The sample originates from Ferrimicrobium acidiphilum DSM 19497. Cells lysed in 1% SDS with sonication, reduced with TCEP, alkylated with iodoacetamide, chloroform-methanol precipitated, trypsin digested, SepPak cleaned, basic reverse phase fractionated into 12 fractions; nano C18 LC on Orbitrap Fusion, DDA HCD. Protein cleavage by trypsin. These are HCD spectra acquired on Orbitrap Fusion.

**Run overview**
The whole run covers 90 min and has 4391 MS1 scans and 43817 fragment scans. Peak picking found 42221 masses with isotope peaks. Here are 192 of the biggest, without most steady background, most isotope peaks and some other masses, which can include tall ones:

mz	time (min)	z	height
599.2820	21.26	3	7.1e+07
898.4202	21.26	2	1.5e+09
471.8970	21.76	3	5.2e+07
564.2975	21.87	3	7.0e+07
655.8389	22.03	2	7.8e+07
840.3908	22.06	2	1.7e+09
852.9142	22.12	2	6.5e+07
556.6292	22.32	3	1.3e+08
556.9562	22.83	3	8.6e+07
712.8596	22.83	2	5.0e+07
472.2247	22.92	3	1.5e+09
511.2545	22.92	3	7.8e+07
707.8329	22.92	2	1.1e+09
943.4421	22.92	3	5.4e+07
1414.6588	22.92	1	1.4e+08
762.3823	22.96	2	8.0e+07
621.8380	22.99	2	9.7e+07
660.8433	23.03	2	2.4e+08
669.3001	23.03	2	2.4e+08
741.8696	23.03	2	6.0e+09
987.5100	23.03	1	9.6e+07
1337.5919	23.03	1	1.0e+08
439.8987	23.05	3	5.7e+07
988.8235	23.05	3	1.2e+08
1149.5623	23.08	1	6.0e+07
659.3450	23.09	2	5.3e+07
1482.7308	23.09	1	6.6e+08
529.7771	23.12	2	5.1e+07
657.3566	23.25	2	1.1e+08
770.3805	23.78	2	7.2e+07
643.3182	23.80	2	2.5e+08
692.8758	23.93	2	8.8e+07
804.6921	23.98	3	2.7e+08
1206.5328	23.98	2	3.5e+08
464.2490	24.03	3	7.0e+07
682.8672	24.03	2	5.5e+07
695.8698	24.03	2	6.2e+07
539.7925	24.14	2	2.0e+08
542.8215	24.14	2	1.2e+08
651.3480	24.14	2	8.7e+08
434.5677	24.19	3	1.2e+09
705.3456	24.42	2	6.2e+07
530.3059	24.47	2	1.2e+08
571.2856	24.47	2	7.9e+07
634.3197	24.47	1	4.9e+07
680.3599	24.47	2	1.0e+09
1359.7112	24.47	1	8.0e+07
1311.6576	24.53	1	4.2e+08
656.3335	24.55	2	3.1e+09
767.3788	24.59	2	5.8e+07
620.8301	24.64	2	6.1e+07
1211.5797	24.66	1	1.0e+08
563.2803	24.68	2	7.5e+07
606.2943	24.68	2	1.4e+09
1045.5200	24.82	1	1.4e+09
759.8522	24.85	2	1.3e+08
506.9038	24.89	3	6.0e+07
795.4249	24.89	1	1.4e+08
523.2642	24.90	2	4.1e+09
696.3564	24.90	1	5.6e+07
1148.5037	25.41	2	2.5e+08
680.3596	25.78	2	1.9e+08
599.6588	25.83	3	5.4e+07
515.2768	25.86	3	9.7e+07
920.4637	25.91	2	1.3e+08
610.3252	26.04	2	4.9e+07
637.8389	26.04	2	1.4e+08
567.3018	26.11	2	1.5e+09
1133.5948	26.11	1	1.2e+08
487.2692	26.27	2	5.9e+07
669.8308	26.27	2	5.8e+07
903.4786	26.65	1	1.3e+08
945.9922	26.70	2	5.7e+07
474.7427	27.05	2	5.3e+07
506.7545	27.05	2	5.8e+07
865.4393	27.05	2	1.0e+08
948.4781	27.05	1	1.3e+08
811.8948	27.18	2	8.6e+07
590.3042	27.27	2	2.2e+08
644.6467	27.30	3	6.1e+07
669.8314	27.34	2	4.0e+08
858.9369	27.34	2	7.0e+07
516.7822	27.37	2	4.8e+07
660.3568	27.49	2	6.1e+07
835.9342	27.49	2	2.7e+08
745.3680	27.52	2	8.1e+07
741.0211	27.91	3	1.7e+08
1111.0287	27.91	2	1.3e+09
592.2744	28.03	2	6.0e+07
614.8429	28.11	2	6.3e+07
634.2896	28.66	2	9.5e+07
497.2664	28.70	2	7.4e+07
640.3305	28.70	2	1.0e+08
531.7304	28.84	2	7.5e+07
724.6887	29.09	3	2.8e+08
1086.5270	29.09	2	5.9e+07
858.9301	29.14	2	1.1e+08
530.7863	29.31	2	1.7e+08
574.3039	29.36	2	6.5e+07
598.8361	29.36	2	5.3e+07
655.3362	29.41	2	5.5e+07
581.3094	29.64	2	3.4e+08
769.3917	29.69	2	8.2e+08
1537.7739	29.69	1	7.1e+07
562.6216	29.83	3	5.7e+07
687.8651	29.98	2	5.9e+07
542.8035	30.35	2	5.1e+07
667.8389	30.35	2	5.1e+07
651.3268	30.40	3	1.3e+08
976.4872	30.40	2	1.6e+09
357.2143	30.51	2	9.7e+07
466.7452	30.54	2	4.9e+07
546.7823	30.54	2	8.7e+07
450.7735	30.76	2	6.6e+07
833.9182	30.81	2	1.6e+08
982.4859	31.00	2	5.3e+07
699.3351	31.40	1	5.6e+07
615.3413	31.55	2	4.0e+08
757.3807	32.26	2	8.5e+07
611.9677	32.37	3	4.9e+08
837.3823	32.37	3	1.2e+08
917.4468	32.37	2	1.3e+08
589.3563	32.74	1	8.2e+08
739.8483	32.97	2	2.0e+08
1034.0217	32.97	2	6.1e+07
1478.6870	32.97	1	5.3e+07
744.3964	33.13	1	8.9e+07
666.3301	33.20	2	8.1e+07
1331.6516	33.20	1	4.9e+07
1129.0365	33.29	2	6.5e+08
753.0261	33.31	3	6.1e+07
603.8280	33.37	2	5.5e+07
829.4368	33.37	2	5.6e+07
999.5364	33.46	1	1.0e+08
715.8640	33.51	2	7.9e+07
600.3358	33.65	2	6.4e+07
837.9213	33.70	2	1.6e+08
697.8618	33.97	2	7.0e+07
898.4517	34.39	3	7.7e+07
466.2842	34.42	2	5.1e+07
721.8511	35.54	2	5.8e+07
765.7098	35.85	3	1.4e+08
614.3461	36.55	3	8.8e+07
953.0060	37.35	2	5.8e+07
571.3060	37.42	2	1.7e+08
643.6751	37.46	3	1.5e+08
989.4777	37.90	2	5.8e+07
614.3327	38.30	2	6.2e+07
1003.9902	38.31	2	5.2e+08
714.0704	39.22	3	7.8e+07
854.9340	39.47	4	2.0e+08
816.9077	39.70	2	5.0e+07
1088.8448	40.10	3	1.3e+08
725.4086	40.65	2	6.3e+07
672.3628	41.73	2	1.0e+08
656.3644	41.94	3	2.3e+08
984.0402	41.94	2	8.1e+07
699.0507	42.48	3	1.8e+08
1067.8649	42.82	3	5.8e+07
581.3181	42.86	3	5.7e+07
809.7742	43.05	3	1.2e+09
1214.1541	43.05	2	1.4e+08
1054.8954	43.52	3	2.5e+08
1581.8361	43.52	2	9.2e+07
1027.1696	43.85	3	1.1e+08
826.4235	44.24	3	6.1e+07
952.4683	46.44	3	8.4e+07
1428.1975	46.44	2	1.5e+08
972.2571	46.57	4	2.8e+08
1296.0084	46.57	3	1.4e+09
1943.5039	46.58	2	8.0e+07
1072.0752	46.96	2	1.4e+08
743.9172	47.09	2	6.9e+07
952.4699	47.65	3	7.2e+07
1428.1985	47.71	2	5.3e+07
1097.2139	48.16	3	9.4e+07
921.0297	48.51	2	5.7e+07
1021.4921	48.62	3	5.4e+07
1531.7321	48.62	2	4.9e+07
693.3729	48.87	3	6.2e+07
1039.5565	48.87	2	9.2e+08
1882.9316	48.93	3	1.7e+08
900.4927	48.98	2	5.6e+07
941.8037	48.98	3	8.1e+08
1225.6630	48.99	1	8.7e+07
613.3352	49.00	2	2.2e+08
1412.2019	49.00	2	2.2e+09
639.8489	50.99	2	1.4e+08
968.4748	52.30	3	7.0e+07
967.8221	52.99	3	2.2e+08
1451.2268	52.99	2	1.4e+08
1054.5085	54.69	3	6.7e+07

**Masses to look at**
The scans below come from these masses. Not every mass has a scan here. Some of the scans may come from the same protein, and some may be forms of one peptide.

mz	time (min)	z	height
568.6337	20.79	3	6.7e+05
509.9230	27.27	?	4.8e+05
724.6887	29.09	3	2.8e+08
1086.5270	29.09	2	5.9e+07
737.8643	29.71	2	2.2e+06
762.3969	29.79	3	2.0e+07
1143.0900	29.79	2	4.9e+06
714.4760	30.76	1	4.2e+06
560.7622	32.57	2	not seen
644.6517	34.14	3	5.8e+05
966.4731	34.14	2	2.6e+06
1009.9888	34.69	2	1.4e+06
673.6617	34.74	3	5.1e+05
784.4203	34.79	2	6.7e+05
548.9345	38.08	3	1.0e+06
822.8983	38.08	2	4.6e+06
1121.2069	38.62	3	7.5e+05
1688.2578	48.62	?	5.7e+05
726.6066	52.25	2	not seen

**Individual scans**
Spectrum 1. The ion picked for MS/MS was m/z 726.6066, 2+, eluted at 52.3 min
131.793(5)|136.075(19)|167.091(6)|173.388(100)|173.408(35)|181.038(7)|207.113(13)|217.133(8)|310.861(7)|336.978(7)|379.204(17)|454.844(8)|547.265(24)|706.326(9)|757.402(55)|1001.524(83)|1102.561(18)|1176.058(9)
Annotated peaks: none
Best match: unassigned

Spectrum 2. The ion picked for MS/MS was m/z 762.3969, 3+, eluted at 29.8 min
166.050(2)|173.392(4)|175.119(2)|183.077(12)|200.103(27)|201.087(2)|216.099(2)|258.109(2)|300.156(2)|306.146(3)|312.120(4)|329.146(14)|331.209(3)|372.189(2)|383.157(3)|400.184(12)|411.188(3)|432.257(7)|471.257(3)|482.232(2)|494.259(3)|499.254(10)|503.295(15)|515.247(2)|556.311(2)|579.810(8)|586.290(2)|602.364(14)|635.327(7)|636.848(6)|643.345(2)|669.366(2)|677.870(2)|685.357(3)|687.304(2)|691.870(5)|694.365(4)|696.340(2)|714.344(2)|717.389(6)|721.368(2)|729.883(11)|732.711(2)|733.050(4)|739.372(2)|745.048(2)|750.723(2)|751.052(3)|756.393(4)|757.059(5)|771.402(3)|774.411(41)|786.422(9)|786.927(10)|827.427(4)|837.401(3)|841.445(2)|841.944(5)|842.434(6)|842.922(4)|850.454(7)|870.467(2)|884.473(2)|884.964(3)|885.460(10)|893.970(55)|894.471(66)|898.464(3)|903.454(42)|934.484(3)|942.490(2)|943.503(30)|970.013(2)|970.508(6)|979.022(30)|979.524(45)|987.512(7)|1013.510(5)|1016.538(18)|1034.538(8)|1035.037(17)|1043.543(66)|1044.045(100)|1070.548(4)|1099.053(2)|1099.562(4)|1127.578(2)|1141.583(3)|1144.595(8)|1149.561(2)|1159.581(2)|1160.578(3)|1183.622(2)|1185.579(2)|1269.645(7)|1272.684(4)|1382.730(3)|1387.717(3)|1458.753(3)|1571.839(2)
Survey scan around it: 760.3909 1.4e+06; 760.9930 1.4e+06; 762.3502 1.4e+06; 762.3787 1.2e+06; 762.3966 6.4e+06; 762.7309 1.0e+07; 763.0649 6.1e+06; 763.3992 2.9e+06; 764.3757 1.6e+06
Annotated peaks:
- 175.119: y1
- 331.209: y3
- 432.257: y4
- 503.295: y5
- 602.364: y6
- 717.389: y7
- 774.411: y8
- 903.454: y9
- 1016.538: y10
- 1144.595: y11
- 1272.684: y12
- 636.848: y12++
- 1387.717: y13
- 694.365: y13++
- 1458.753: y14
- 729.883: y14++
- 1571.839: y15
- 786.422: y15++
- 850.454: y16++
- 893.970: y17++
- 943.503: y18++
- 979.022: y19++
- 1043.543: y20++
- 200.103: b2
- 329.146: b3
- 400.184: b4
- 499.254: b5
- 586.290: b6
- 714.344: b7
- 827.427: b8
- 898.464: b9
- 1141.583: b11
- 1269.645: b12
- 635.327: b12++
- 1382.730: b13
- 691.870: b13++
- 756.393: b14++
- 1127.578: y11-NH3
- 685.357: y13-H2O++
- 721.368: y14-NH3++
- 841.445: y16-H2O++
- 841.944: y16-NH3++
- 884.964: y17-H2O++
- 970.013: y19-H2O++
- 970.508: y19-NH3++
- 1034.538: y20-H2O++
- 1035.037: y20-NH3++
- 1099.053: y21-NH3++
- 183.077: b2-NH3
- 312.120: b3-NH3
- 383.157: b4-NH3
- 372.189: a4
- 471.257: a5
- 870.467: a9
- 201.087: internal EA
- 216.099: internal SQ
- 258.109: internal QE
- 300.156: internal EAV
- 786.927: y15++ isotope
- 894.471: y17++ isotope
- 979.524: y19++ isotope
- 1044.045: y20++ isotope
- 1099.562: y21-NH3++ isotope
Best match: AQEAVSQLADKQLEGDVATGVR 99%

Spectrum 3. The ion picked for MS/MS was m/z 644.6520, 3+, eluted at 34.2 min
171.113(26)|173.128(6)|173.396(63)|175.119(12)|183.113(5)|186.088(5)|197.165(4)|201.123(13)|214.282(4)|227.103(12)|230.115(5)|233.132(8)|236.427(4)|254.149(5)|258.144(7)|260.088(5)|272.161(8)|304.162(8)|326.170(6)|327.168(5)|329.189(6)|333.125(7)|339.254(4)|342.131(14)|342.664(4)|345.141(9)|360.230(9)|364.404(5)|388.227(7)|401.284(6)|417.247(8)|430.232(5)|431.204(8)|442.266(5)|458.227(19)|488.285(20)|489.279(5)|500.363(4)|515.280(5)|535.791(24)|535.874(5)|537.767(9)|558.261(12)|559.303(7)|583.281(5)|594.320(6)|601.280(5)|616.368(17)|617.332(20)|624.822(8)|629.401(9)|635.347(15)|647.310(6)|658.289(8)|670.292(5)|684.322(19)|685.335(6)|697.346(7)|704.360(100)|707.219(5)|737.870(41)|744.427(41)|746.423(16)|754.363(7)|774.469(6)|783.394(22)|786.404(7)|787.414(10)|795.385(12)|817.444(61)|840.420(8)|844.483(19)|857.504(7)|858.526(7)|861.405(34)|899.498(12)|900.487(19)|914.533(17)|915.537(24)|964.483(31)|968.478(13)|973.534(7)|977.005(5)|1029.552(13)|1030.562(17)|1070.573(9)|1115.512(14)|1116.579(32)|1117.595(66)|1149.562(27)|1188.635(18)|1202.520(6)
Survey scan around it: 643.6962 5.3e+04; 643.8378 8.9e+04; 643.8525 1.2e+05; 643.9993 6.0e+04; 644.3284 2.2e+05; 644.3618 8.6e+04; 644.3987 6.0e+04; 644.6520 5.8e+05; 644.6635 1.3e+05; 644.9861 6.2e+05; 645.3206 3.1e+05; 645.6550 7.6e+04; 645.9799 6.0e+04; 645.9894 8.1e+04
Annotated peaks:
- 175.119: y1
- 304.162: y2
- 417.247: y3
- 488.285: y4
- 617.332: y5
- 704.360: y6
- 817.444: y7
- 964.483: y8
- 1149.562: y10
- 624.822: y11++
- 737.870: y13++
- 795.385: y14++
- 201.123: b2
- 272.161: b3
- 458.227: b5
- 684.322: b7
- 783.394: b8
- 840.420: b9
- 968.478: b10
- 1115.512: b11
- 900.487: y8-CH4SO
- 537.767: y9-H2O++
- 183.113: b2-H2O
- 254.149: b3-H2O
- 173.128: a2
- 430.232: a5
- 230.115: internal SAA
- 326.170: internal PEV
- 333.125: internal GQM[Oxidation]
- 342.131: internal DPE
- 345.141: internal SAAD
- 658.289: internal PEVGQM[Oxidation]
Best match: ISAADPEVGQM[Oxidation]ISEAIER 99%

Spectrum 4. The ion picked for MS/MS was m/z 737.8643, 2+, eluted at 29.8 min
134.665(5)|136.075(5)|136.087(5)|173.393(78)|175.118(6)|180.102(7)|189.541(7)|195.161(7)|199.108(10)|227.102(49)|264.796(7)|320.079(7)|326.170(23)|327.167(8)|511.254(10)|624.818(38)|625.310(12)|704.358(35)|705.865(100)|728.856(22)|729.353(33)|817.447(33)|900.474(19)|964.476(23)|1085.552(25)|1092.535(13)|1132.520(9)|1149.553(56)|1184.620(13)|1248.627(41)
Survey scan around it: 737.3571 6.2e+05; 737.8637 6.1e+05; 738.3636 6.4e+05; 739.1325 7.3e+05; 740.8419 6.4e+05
Compared with scan 3, this peptide measures about 457.22 Da lighter. Recurring here: that scan's y1, y6, y7, y8, y10 and y11++. Shifted by that mass: that scan's b7 to 227.102 (b2 here), b8 to 326.170 (b3 here), b10 to 511.254 (b5 here).
Annotated peaks:
- 175.118: y1
- 704.358: y6
- 817.447: y7
- 964.476: y8
- 1092.535: y9
- 1149.553: y10
- 1248.627: y11
- 624.818: y11++
- 227.102: b2
- 326.170: b3
- 511.254: b5
- 900.474: y8-CH4SO
- 1085.552: y10-CH4SO
- 1132.520: y10-NH3
- 1184.620: y11-CH4SO
- 199.108: a2
- 705.865: parent-CH4SO++
- 728.856: parent-H2O++
- 729.353: parent-NH3++
Best match: PEVGQM[Oxidation]ISEAIER 99%

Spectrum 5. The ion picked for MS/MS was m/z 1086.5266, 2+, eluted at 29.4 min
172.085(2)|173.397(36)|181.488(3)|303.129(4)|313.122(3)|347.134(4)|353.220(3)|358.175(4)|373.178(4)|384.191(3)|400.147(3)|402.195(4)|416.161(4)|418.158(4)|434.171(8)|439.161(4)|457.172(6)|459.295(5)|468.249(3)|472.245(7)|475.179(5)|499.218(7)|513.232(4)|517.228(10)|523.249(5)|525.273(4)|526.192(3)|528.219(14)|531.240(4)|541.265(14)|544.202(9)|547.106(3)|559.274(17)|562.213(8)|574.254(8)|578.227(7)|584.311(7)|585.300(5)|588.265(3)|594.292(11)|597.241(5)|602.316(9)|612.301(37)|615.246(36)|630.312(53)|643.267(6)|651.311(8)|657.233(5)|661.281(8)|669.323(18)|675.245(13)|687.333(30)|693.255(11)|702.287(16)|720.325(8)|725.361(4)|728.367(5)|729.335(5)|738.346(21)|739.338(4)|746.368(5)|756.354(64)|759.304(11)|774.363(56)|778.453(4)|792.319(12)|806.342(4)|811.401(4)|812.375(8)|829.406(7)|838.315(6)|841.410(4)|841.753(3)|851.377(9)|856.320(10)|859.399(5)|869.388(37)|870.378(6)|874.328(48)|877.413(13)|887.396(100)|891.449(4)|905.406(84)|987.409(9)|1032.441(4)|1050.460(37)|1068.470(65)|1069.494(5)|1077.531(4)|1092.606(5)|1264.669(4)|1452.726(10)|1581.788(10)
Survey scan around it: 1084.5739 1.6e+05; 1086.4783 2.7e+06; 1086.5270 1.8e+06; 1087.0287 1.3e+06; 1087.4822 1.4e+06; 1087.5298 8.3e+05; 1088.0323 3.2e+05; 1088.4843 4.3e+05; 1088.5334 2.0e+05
Annotated peaks:
- 459.295: y4
- 778.453: y7
- 1092.606: y10
- 1264.669: y12
- 1452.726: y14
- 1581.788: y15
- 891.449: y17++
- 720.325: b7
- 905.406: b18-NH3++
- 1077.531: parent-H2O++
Best match: GEGFTVESTGDADKGYVLQAK 90%

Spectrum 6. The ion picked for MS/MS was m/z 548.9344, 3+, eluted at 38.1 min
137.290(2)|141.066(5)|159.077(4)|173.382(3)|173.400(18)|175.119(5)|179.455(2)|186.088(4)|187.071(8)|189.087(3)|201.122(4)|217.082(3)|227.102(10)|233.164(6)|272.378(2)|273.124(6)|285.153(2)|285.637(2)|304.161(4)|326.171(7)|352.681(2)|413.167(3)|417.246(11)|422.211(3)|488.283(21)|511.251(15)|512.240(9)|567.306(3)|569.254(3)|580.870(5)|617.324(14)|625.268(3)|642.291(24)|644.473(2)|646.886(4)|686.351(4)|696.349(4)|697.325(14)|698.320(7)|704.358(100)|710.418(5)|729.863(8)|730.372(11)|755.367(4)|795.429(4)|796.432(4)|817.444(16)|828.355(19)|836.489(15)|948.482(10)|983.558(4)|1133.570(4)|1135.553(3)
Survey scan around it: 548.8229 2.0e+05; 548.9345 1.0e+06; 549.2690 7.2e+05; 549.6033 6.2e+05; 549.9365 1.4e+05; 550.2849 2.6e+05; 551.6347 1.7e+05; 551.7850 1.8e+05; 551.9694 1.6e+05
Compared with scan 4, this peptide measures about 170.07 Da heavier. Shared peaks include that scan's y1, y6 and y7.
Annotated peaks:
- 175.119: y1
- 304.161: y2
- 417.246: y3
- 488.283: y4
- 617.324: y5
- 704.358: y6
- 352.681: y6++
- 817.444: y7
- 948.482: y8
- 1133.570: y10
- 729.863: y13++
- 187.071: b2
- 413.167: b4
- 512.240: b5
- 569.254: b6
- 697.325: b7
- 828.355: b8
- 686.351: y6-H2O
- 159.077: a2
- 186.088: internal GQ
- 189.087: internal SE-CO
- 201.122: internal IS
- 217.082: internal SE
- 227.102: internal PE
- 285.153: internal VGQ
- 326.171: internal PEV
- 511.251: internal PEVGQ
- 642.291: internal PEVGQM
Best match: ADPEVGQMISEAIER 99%

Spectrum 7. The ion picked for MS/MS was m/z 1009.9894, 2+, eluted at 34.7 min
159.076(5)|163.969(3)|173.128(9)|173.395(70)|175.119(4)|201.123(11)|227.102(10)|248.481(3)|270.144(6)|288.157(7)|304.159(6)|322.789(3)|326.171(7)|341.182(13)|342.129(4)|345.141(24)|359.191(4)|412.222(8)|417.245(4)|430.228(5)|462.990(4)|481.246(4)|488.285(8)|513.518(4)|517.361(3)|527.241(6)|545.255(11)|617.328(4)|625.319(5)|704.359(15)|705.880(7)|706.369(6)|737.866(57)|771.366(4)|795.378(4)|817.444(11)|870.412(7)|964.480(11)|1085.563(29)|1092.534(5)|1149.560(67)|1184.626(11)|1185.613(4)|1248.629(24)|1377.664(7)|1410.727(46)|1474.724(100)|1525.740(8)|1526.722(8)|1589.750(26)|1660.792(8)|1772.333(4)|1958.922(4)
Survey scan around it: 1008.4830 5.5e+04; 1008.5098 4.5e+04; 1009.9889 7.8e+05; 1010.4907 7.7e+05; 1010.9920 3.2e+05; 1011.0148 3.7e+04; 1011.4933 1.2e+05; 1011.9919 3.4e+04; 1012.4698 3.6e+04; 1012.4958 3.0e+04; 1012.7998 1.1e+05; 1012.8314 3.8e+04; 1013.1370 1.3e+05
Against scan 3, this peptide measures about 87.03 Da heavier. Recurring here: that scan's y4, y5, y6, y7, y8, y10, y13++ and y14++. Moved by the same mass: scan 3's b2 to 288.157 (b3 here), b3 to 359.191 (b4 here), b5 to 545.255 (b6 here), b7 to 771.366 (b8 here), b8 to 870.412 (b9 here).
Annotated peaks:
- 175.119: y1
- 304.159: y2
- 417.245: y3
- 488.285: y4
- 617.328: y5
- 704.359: y6
- 817.444: y7
- 964.480: y8
- 1092.534: y9
- 1149.560: y10
- 1248.629: y11
- 1377.664: y12
- 1474.724: y13
- 737.866: y13++
- 1589.750: y14
- 795.378: y14++
- 1660.792: y15
- 201.123: b2
- 288.157: b3
- 359.191: b4
- 430.228: b5
- 545.255: b6
- 771.366: b8
- 870.412: b9
- 1085.563: y10-CH4SO
- 1184.626: y11-CH4SO
- 1410.727: y13-CH4SO
- 270.144: b3-H2O
- 341.182: b4-H2O
- 412.222: b5-H2O
- 527.241: b6-H2O
- 173.128: a2
- 159.076: internal SA
- 227.102: internal PE
- 326.171: internal PEV
- 342.129: internal DPE
- 345.141: internal SAAD
Best match: SISAADPEVGQM[Oxidation]ISEAIER 99%

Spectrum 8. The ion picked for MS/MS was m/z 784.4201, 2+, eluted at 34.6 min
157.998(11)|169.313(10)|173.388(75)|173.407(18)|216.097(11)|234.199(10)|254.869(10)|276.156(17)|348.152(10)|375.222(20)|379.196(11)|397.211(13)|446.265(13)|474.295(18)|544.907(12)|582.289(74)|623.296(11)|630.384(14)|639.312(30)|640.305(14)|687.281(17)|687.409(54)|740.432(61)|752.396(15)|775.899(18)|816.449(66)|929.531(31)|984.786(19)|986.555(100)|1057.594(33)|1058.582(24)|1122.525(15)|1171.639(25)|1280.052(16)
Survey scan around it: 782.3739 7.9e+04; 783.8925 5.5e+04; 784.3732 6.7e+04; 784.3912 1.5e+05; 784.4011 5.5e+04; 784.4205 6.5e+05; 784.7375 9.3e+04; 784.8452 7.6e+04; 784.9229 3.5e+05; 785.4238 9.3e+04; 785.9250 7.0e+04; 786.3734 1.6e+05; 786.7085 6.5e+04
Annotated peaks:
- 276.156: y2
- 375.222: y3
- 474.295: y4
- 630.384: y6
- 687.409: y7
- 816.449: y8
- 929.531: y9
- 986.555: y10
- 1057.594: y11
- 1171.639: y12
- 397.211: b4
- 582.289: b6
- 639.312: b7
- 752.396: b8
- 379.196: b4-H2O
- 775.899: parent-NH3++
- 216.097: internal TN
Best match: [Gln->pyro-Glu]-QIATNAGLEGGVVVEK 99%

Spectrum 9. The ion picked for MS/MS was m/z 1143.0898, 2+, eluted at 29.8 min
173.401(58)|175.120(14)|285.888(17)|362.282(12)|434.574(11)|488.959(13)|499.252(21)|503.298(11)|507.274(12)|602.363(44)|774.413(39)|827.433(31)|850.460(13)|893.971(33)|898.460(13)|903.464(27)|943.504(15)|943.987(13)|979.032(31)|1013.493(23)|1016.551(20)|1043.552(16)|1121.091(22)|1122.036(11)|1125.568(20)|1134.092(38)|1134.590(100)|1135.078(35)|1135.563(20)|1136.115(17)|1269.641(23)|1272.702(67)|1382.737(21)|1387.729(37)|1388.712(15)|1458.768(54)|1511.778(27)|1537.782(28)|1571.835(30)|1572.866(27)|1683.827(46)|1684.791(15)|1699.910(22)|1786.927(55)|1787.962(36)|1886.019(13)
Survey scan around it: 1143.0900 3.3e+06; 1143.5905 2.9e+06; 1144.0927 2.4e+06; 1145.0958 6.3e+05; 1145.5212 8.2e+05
Same neutral mass as scan 2, in a different charge state and at about the same time. Shared peaks include that scan's y13, y14, y15, y16++, y17++, y18++, y19++ and y20++.
Annotated peaks:
- 175.120: y1
- 503.298: y5
- 602.363: y6
- 774.413: y8
- 903.464: y9
- 1016.551: y10
- 1272.702: y12
- 1387.729: y13
- 1458.768: y14
- 1571.835: y15
- 1699.910: y16
- 850.460: y16++
- 1786.927: y17
- 893.971: y17++
- 1886.019: y18
- 943.504: y18++
- 979.032: y19++
- 1043.552: y20++
- 499.252: b5
- 827.433: b8
- 898.460: b9
- 1013.493: b10
- 1269.641: b12
- 1382.737: b13
- 1511.778: b14
- 1683.827: b16
- 1134.092: parent-H2O++
- 1134.590: parent-NH3++
Best match: AQEAVSQLADKQLEGDVATGVR 99%

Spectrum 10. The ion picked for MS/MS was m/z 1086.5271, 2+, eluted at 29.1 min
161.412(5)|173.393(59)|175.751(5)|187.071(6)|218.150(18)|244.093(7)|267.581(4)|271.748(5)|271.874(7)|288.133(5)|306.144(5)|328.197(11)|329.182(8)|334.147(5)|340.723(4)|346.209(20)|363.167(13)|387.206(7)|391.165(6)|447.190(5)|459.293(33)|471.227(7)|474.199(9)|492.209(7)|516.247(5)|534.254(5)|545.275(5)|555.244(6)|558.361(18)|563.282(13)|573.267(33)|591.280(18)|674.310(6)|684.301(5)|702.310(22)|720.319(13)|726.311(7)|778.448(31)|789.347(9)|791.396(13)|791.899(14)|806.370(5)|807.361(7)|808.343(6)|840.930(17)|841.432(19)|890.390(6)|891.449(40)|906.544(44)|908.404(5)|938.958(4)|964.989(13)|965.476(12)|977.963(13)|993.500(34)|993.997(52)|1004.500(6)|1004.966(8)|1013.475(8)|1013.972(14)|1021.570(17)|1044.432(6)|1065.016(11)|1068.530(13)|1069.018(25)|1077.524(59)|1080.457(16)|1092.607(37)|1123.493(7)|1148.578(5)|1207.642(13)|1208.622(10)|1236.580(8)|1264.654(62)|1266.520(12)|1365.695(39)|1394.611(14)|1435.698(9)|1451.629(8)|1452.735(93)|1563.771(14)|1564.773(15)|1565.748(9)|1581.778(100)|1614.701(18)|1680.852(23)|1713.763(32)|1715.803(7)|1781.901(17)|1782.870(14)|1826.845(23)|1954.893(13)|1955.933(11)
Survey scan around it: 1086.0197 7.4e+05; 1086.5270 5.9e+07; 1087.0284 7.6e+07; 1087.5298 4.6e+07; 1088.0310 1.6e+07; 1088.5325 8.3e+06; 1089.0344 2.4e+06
Same precursor as scan 5 and at about the same time. Shared peaks include scan 5's b7, y4, y7, y10, y12, y14, y15 and y17++.
Annotated peaks:
- 218.150: y2
- 346.209: y3
- 459.293: y4
- 558.361: y5
- 778.448: y7
- 906.544: y8
- 1021.570: y9
- 1092.607: y10
- 1207.642: y11
- 1264.654: y12
- 1365.695: y13
- 1452.735: y14
- 1581.778: y15
- 791.396: y15++
- 1680.852: y16
- 840.930: y16++
- 1781.901: y17
- 891.449: y17++
- 964.989: y18++
- 993.500: y19++
- 187.071: b2
- 244.093: b3
- 391.165: b4
- 492.209: b5
- 591.280: b6
- 720.319: b7
- 807.361: b8
- 908.404: b9
- 1080.457: b11
- 1266.520: b13
- 1394.611: b14
- 1451.629: b15
- 726.311: b15++
- 1614.701: b16
- 1713.763: b17
- 1826.845: b18
- 1954.893: b19
- 977.963: b19++
- 1013.475: b20++
- 328.197: y3-H2O
- 329.182: y3-NH3
- 1435.698: y14-NH3
- 1563.771: y15-H2O
- 1564.773: y15-NH3
- 474.199: b5-H2O
- 573.267: b6-H2O
- 702.310: b7-H2O
- 789.347: b8-H2O
- 890.390: b9-H2O
- 1004.966: b20-NH3++
- 363.167: a4
- 563.282: a6
- 1077.524: parent-H2O++
- 288.133: internal GFT-H2O
- 306.144: internal GFT
- 791.899: y15++ isotope
- 841.432: y16++ isotope
- 993.997: y19++ isotope
- 1013.972: b20++ isotope
Best match: GEGFTVESTGDADKGYVLQAK 99%

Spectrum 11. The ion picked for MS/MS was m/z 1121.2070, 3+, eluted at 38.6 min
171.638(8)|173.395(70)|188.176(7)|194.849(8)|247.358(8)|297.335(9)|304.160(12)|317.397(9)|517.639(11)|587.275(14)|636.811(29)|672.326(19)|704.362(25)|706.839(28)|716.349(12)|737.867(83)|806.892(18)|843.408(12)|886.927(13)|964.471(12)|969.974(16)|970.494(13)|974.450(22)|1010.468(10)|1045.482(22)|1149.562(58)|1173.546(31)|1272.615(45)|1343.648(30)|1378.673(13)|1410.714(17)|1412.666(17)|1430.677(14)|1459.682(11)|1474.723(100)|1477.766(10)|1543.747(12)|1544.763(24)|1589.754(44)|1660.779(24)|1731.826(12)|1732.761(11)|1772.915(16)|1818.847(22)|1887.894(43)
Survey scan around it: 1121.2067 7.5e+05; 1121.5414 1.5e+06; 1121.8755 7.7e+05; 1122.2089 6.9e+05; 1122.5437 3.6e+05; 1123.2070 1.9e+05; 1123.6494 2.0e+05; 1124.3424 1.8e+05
Compared with scan 7, the neutral mass is about 1342.63 Da heavier. Shared peaks include scan 7's y2, y6, y8, y10, y13, y13++, y14 and y15. Moved by the same mass: that scan's b2 to 1543.747 (b14 here), b6 to 1887.894 (b18 here).
Annotated peaks:
- 304.160: y2
- 704.362: y6
- 964.471: y8
- 1149.562: y10
- 1474.723: y13
- 737.867: y13++
- 1589.754: y14
- 1660.779: y15
- 1731.826: y16
- 1818.847: y17
- 974.450: b8
- 1045.482: b9
- 1173.546: b10
- 587.275: b10++
- 1272.615: b11
- 636.811: b11++
- 1343.648: b12
- 672.326: b12++
- 1430.677: b13
- 1543.747: b14
- 886.927: b17++
- 1887.894: b18
- 1412.666: b13-H2O
- 706.839: b13-H2O++
- 806.892: b15-H2O++
Best match: ETESREQ[Deamidated]IAQVASISAADPEVGQM[Oxidation]ISEAIER 85%; else another sequence or form 15%

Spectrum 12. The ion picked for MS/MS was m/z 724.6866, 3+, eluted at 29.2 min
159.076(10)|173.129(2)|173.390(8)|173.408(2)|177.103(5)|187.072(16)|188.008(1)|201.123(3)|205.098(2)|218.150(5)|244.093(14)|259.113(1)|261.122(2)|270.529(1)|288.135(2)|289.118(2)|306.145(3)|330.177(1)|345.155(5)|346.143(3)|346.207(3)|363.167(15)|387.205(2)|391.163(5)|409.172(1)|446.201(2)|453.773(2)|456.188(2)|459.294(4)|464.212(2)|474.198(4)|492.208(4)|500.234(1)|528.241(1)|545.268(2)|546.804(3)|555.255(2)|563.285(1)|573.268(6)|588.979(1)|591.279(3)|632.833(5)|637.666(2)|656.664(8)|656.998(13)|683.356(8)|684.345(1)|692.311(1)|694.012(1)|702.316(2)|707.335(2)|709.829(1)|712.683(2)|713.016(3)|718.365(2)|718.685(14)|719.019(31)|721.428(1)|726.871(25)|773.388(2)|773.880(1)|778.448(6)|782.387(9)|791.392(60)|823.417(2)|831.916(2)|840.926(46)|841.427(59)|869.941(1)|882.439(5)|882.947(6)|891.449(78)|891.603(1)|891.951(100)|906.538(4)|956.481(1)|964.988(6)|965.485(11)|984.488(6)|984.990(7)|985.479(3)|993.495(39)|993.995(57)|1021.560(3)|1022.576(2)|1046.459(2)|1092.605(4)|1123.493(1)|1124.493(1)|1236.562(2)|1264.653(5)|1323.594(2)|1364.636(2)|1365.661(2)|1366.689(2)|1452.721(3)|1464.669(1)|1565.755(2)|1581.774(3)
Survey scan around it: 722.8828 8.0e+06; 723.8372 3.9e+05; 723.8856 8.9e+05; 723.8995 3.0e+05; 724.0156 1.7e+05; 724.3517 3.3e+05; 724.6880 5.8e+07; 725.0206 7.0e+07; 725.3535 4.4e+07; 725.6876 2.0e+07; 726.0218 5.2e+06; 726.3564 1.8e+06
Same neutral mass as scan 5, in a different charge state and at about the same time. Recurring here: that scan's y4, y7, y10, y12, y14, y15 and y17++.
Annotated peaks:
- 218.150: y2
- 346.207: y3
- 459.294: y4
- 721.428: y6
- 778.448: y7
- 906.538: y8
- 453.773: y8++
- 1021.560: y9
- 1092.605: y10
- 546.804: y10++
- 1264.653: y12
- 632.833: y12++
- 683.356: y13++
- 1452.721: y14
- 726.871: y14++
- 1581.774: y15
- 791.392: y15++
- 840.926: y16++
- 891.449: y17++
- 964.988: y18++
- 993.495: y19++
- 187.072: b2
- 244.093: b3
- 391.163: b4
- 492.208: b5
- 591.279: b6
- 201.123: y2-NH3
- 718.365: y14-NH3++
- 782.387: y15-H2O++
- 831.916: y16-H2O++
- 882.439: y17-H2O++
- 882.947: y17-NH3++
- 956.481: y18-NH3++
- 984.488: y19-H2O++
- 984.990: y19-NH3++
- 474.198: b5-H2O
- 573.268: b6-H2O
- 702.316: b7-H2O
- 159.076: a2
- 363.167: a4
- 464.212: a5
- 563.285: a6
- 718.685: parent-H2O+++
- 719.019: parent-NH3+++
- 177.103: internal GF-CO
- 205.098: internal GF
- 288.135: internal GFT-H2O
- 306.145: internal GFT
- 841.427: y16++ isotope
- 891.951: y17++ isotope
- 965.485: y18++ isotope
- 993.995: y19++ isotope
Best match: GEGFTVESTGDADKGYVLQAK 99%

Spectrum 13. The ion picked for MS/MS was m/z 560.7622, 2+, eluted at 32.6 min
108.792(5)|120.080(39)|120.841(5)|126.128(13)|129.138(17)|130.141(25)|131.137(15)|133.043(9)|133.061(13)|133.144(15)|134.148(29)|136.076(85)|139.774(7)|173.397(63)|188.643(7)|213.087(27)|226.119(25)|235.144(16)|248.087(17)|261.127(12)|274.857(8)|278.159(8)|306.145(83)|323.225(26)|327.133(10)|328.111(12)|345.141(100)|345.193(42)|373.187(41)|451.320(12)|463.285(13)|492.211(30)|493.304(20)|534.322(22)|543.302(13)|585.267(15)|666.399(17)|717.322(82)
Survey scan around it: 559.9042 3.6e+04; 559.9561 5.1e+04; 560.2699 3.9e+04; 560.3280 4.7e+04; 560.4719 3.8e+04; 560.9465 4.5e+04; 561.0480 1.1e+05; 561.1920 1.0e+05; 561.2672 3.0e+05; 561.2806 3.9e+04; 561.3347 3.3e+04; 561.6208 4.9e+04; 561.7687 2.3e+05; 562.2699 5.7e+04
Annotated peaks: none
Best match: no reliable match

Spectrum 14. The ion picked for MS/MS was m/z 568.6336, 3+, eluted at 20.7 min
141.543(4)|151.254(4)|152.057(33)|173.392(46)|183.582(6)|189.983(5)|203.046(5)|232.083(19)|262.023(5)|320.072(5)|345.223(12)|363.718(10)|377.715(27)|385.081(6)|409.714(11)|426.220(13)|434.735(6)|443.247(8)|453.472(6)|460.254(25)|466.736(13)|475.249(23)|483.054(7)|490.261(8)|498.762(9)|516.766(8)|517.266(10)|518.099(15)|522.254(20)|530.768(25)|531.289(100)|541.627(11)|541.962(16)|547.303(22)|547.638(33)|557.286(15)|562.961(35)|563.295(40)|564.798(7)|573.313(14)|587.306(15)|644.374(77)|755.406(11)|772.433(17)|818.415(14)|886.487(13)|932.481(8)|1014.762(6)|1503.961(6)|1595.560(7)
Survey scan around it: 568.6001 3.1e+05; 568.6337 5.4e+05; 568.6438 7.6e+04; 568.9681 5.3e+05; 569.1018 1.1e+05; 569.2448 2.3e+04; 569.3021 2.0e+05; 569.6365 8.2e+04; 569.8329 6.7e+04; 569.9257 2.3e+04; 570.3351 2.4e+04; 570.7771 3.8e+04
Annotated peaks:
- 345.223: y3
- 460.254: y4
- 531.289: y5
- 644.374: y6
- 772.433: y7
- 886.487: y8
- 517.266: y9++
- 818.415: b7
- 409.714: b7++
- 466.736: b8++
- 530.768: b9++
- 587.306: b10++
- 755.406: y7-NH3
- 377.715: y7-H2O++
- 434.735: y8-H2O++
- 522.254: b9-NH3++
- 547.303: parent-CH4SO+++
- 562.961: parent-NH3+++
- 547.638: parent-CH4SO+++ isotope
- 563.295: parent-NH3+++ isotope
Best match: RKLESGM[Oxidation]NQLADAVR 99%

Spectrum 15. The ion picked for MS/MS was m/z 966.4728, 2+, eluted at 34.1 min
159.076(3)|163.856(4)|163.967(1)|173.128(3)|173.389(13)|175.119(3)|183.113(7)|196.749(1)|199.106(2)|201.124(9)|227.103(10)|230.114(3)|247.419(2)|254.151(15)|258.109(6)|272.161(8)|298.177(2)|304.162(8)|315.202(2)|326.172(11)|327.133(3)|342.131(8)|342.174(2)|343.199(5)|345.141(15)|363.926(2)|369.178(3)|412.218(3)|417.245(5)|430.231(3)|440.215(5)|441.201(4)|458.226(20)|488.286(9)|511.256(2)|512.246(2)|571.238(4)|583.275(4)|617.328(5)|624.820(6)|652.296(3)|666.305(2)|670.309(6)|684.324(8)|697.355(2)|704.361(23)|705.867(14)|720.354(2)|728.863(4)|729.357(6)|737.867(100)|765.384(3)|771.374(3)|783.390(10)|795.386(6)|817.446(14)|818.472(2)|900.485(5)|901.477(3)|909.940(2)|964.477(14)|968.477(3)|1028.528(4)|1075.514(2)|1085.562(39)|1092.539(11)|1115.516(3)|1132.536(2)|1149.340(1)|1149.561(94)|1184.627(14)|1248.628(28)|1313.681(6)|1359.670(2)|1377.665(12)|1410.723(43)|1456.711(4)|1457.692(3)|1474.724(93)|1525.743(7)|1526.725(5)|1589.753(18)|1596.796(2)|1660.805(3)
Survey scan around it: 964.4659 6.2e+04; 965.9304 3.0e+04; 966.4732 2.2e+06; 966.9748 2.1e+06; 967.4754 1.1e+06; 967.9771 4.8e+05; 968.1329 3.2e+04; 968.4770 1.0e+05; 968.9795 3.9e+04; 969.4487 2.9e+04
The same neutral mass as scan 3, at another charge and at about the same time. Shared peaks include that scan's y5, y6, y7, y8, y10, y11++, y13++ and y14++.
Annotated peaks:
- 175.119: y1
- 304.162: y2
- 417.245: y3
- 488.286: y4
- 617.328: y5
- 704.361: y6
- 817.446: y7
- 964.477: y8
- 1092.539: y9
- 1149.561: y10
- 1248.628: y11
- 624.820: y11++
- 1377.665: y12
- 1474.724: y13
- 737.867: y13++
- 1589.753: y14
- 795.386: y14++
- 1660.805: y15
- 909.940: y17++
- 201.124: b2
- 272.161: b3
- 343.199: b4
- 458.226: b5
- 684.324: b7
- 783.390: b8
- 968.477: b10
- 1115.516: b11
- 900.485: y8-CH4SO
- 1075.514: y9-NH3
- 1085.562: y10-CH4SO
- 1132.536: y10-NH3
- 1184.627: y11-CH4SO
- 1313.681: y12-CH4SO
- 1359.670: y12-H2O
- 1410.723: y13-CH4SO
- 1456.711: y13-H2O
- 1457.692: y13-NH3
- 705.867: y13-CH4SO++
- 728.863: y13-H2O++
- 729.357: y13-NH3++
- 1596.796: y15-CH4SO
- 183.113: b2-H2O
- 254.151: b3-H2O
- 440.215: b5-H2O
- 666.305: b7-H2O
- 765.384: b8-H2O
- 173.128: a2
- 315.202: a4
- 430.231: a5
- 159.076: internal SA
- 227.103: internal PE
- 230.114: internal SAA
- 258.109: internal AAD
- 326.172: internal PEV
- 342.131: internal DPE
- 345.141: internal SAAD
- 441.201: internal DPEV
- 511.256: internal PEVGQ
Best match: ISAADPEVGQM[Oxidation]ISEAIER 99%

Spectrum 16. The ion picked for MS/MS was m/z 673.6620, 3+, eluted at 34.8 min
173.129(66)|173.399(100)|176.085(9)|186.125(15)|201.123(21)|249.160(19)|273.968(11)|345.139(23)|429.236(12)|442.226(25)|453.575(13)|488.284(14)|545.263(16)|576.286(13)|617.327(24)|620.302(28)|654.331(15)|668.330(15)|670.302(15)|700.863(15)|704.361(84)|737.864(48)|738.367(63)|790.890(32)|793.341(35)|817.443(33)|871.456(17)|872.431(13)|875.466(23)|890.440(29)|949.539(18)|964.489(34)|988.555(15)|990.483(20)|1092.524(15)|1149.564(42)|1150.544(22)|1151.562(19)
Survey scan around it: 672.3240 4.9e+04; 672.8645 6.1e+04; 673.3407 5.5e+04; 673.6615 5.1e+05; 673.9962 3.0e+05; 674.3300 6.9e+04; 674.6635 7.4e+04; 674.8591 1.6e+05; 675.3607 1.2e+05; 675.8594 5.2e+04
The same neutral mass as scan 7, in a different charge state and at about the same time. Recurring here: scan 7's y4, y5, y6, y7, y8, y9, y10 and y13++.
Annotated peaks:
- 488.284: y4
- 617.327: y5
- 704.361: y6
- 817.443: y7
- 964.489: y8
- 1092.524: y9
- 1149.564: y10
- 737.864: y13++
- 201.123: b2
- 545.263: b6
- 173.129: a2
- 345.139: internal SAAD
- 738.367: y13++ isotope
Best match: SISAADPEVGQM[Oxidation]ISEAIER 99%

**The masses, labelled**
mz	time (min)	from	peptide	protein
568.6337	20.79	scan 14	RKLESGM[Oxidation]NQLADAVR	groL2
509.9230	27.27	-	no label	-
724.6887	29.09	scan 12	GEGFTVESTGDADKGYVLQAK	Uncharacterized protein (A0A0D8FTL5)
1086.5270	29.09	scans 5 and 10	GEGFTVESTGDADKGYVLQAK	Uncharacterized protein (A0A0D8FTL5)
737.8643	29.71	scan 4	PEVGQM[Oxidation]ISEAIER	groL2
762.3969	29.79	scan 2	AQEAVSQLADKQLEGDVATGVR	groL2
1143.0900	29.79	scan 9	AQEAVSQLADKQLEGDVATGVR	groL2
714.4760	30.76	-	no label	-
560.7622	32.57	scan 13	no label	-
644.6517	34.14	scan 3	ISAADPEVGQM[Oxidation]ISEAIER	groL2
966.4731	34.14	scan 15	ISAADPEVGQM[Oxidation]ISEAIER	groL2
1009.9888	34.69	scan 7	SISAADPEVGQM[Oxidation]ISEAIER	groL2
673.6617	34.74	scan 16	SISAADPEVGQM[Oxidation]ISEAIER	groL2
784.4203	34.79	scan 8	[Gln->pyro-Glu]-QIATNAGLEGGVVVEK	groL2
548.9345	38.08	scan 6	ADPEVGQMISEAIER	groL2
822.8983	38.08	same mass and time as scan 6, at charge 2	ADPEVGQMISEAIER	groL2
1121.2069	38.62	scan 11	ETESREQ[Deamidated]IAQVASISAADPEVGQM[Oxidation]ISEAIER	groL2
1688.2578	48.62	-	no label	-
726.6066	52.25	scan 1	no label	-

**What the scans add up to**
- Scans 2, 3, 4, 6, 7, 8, 9, 11, 14, 15 and 16: 8 peptides of Chaperonin GroEL (groL2, A0A0D8FWT3). These scans cover residues 13-27, 136-166, 420-441 and 453-468 of its 541 residues.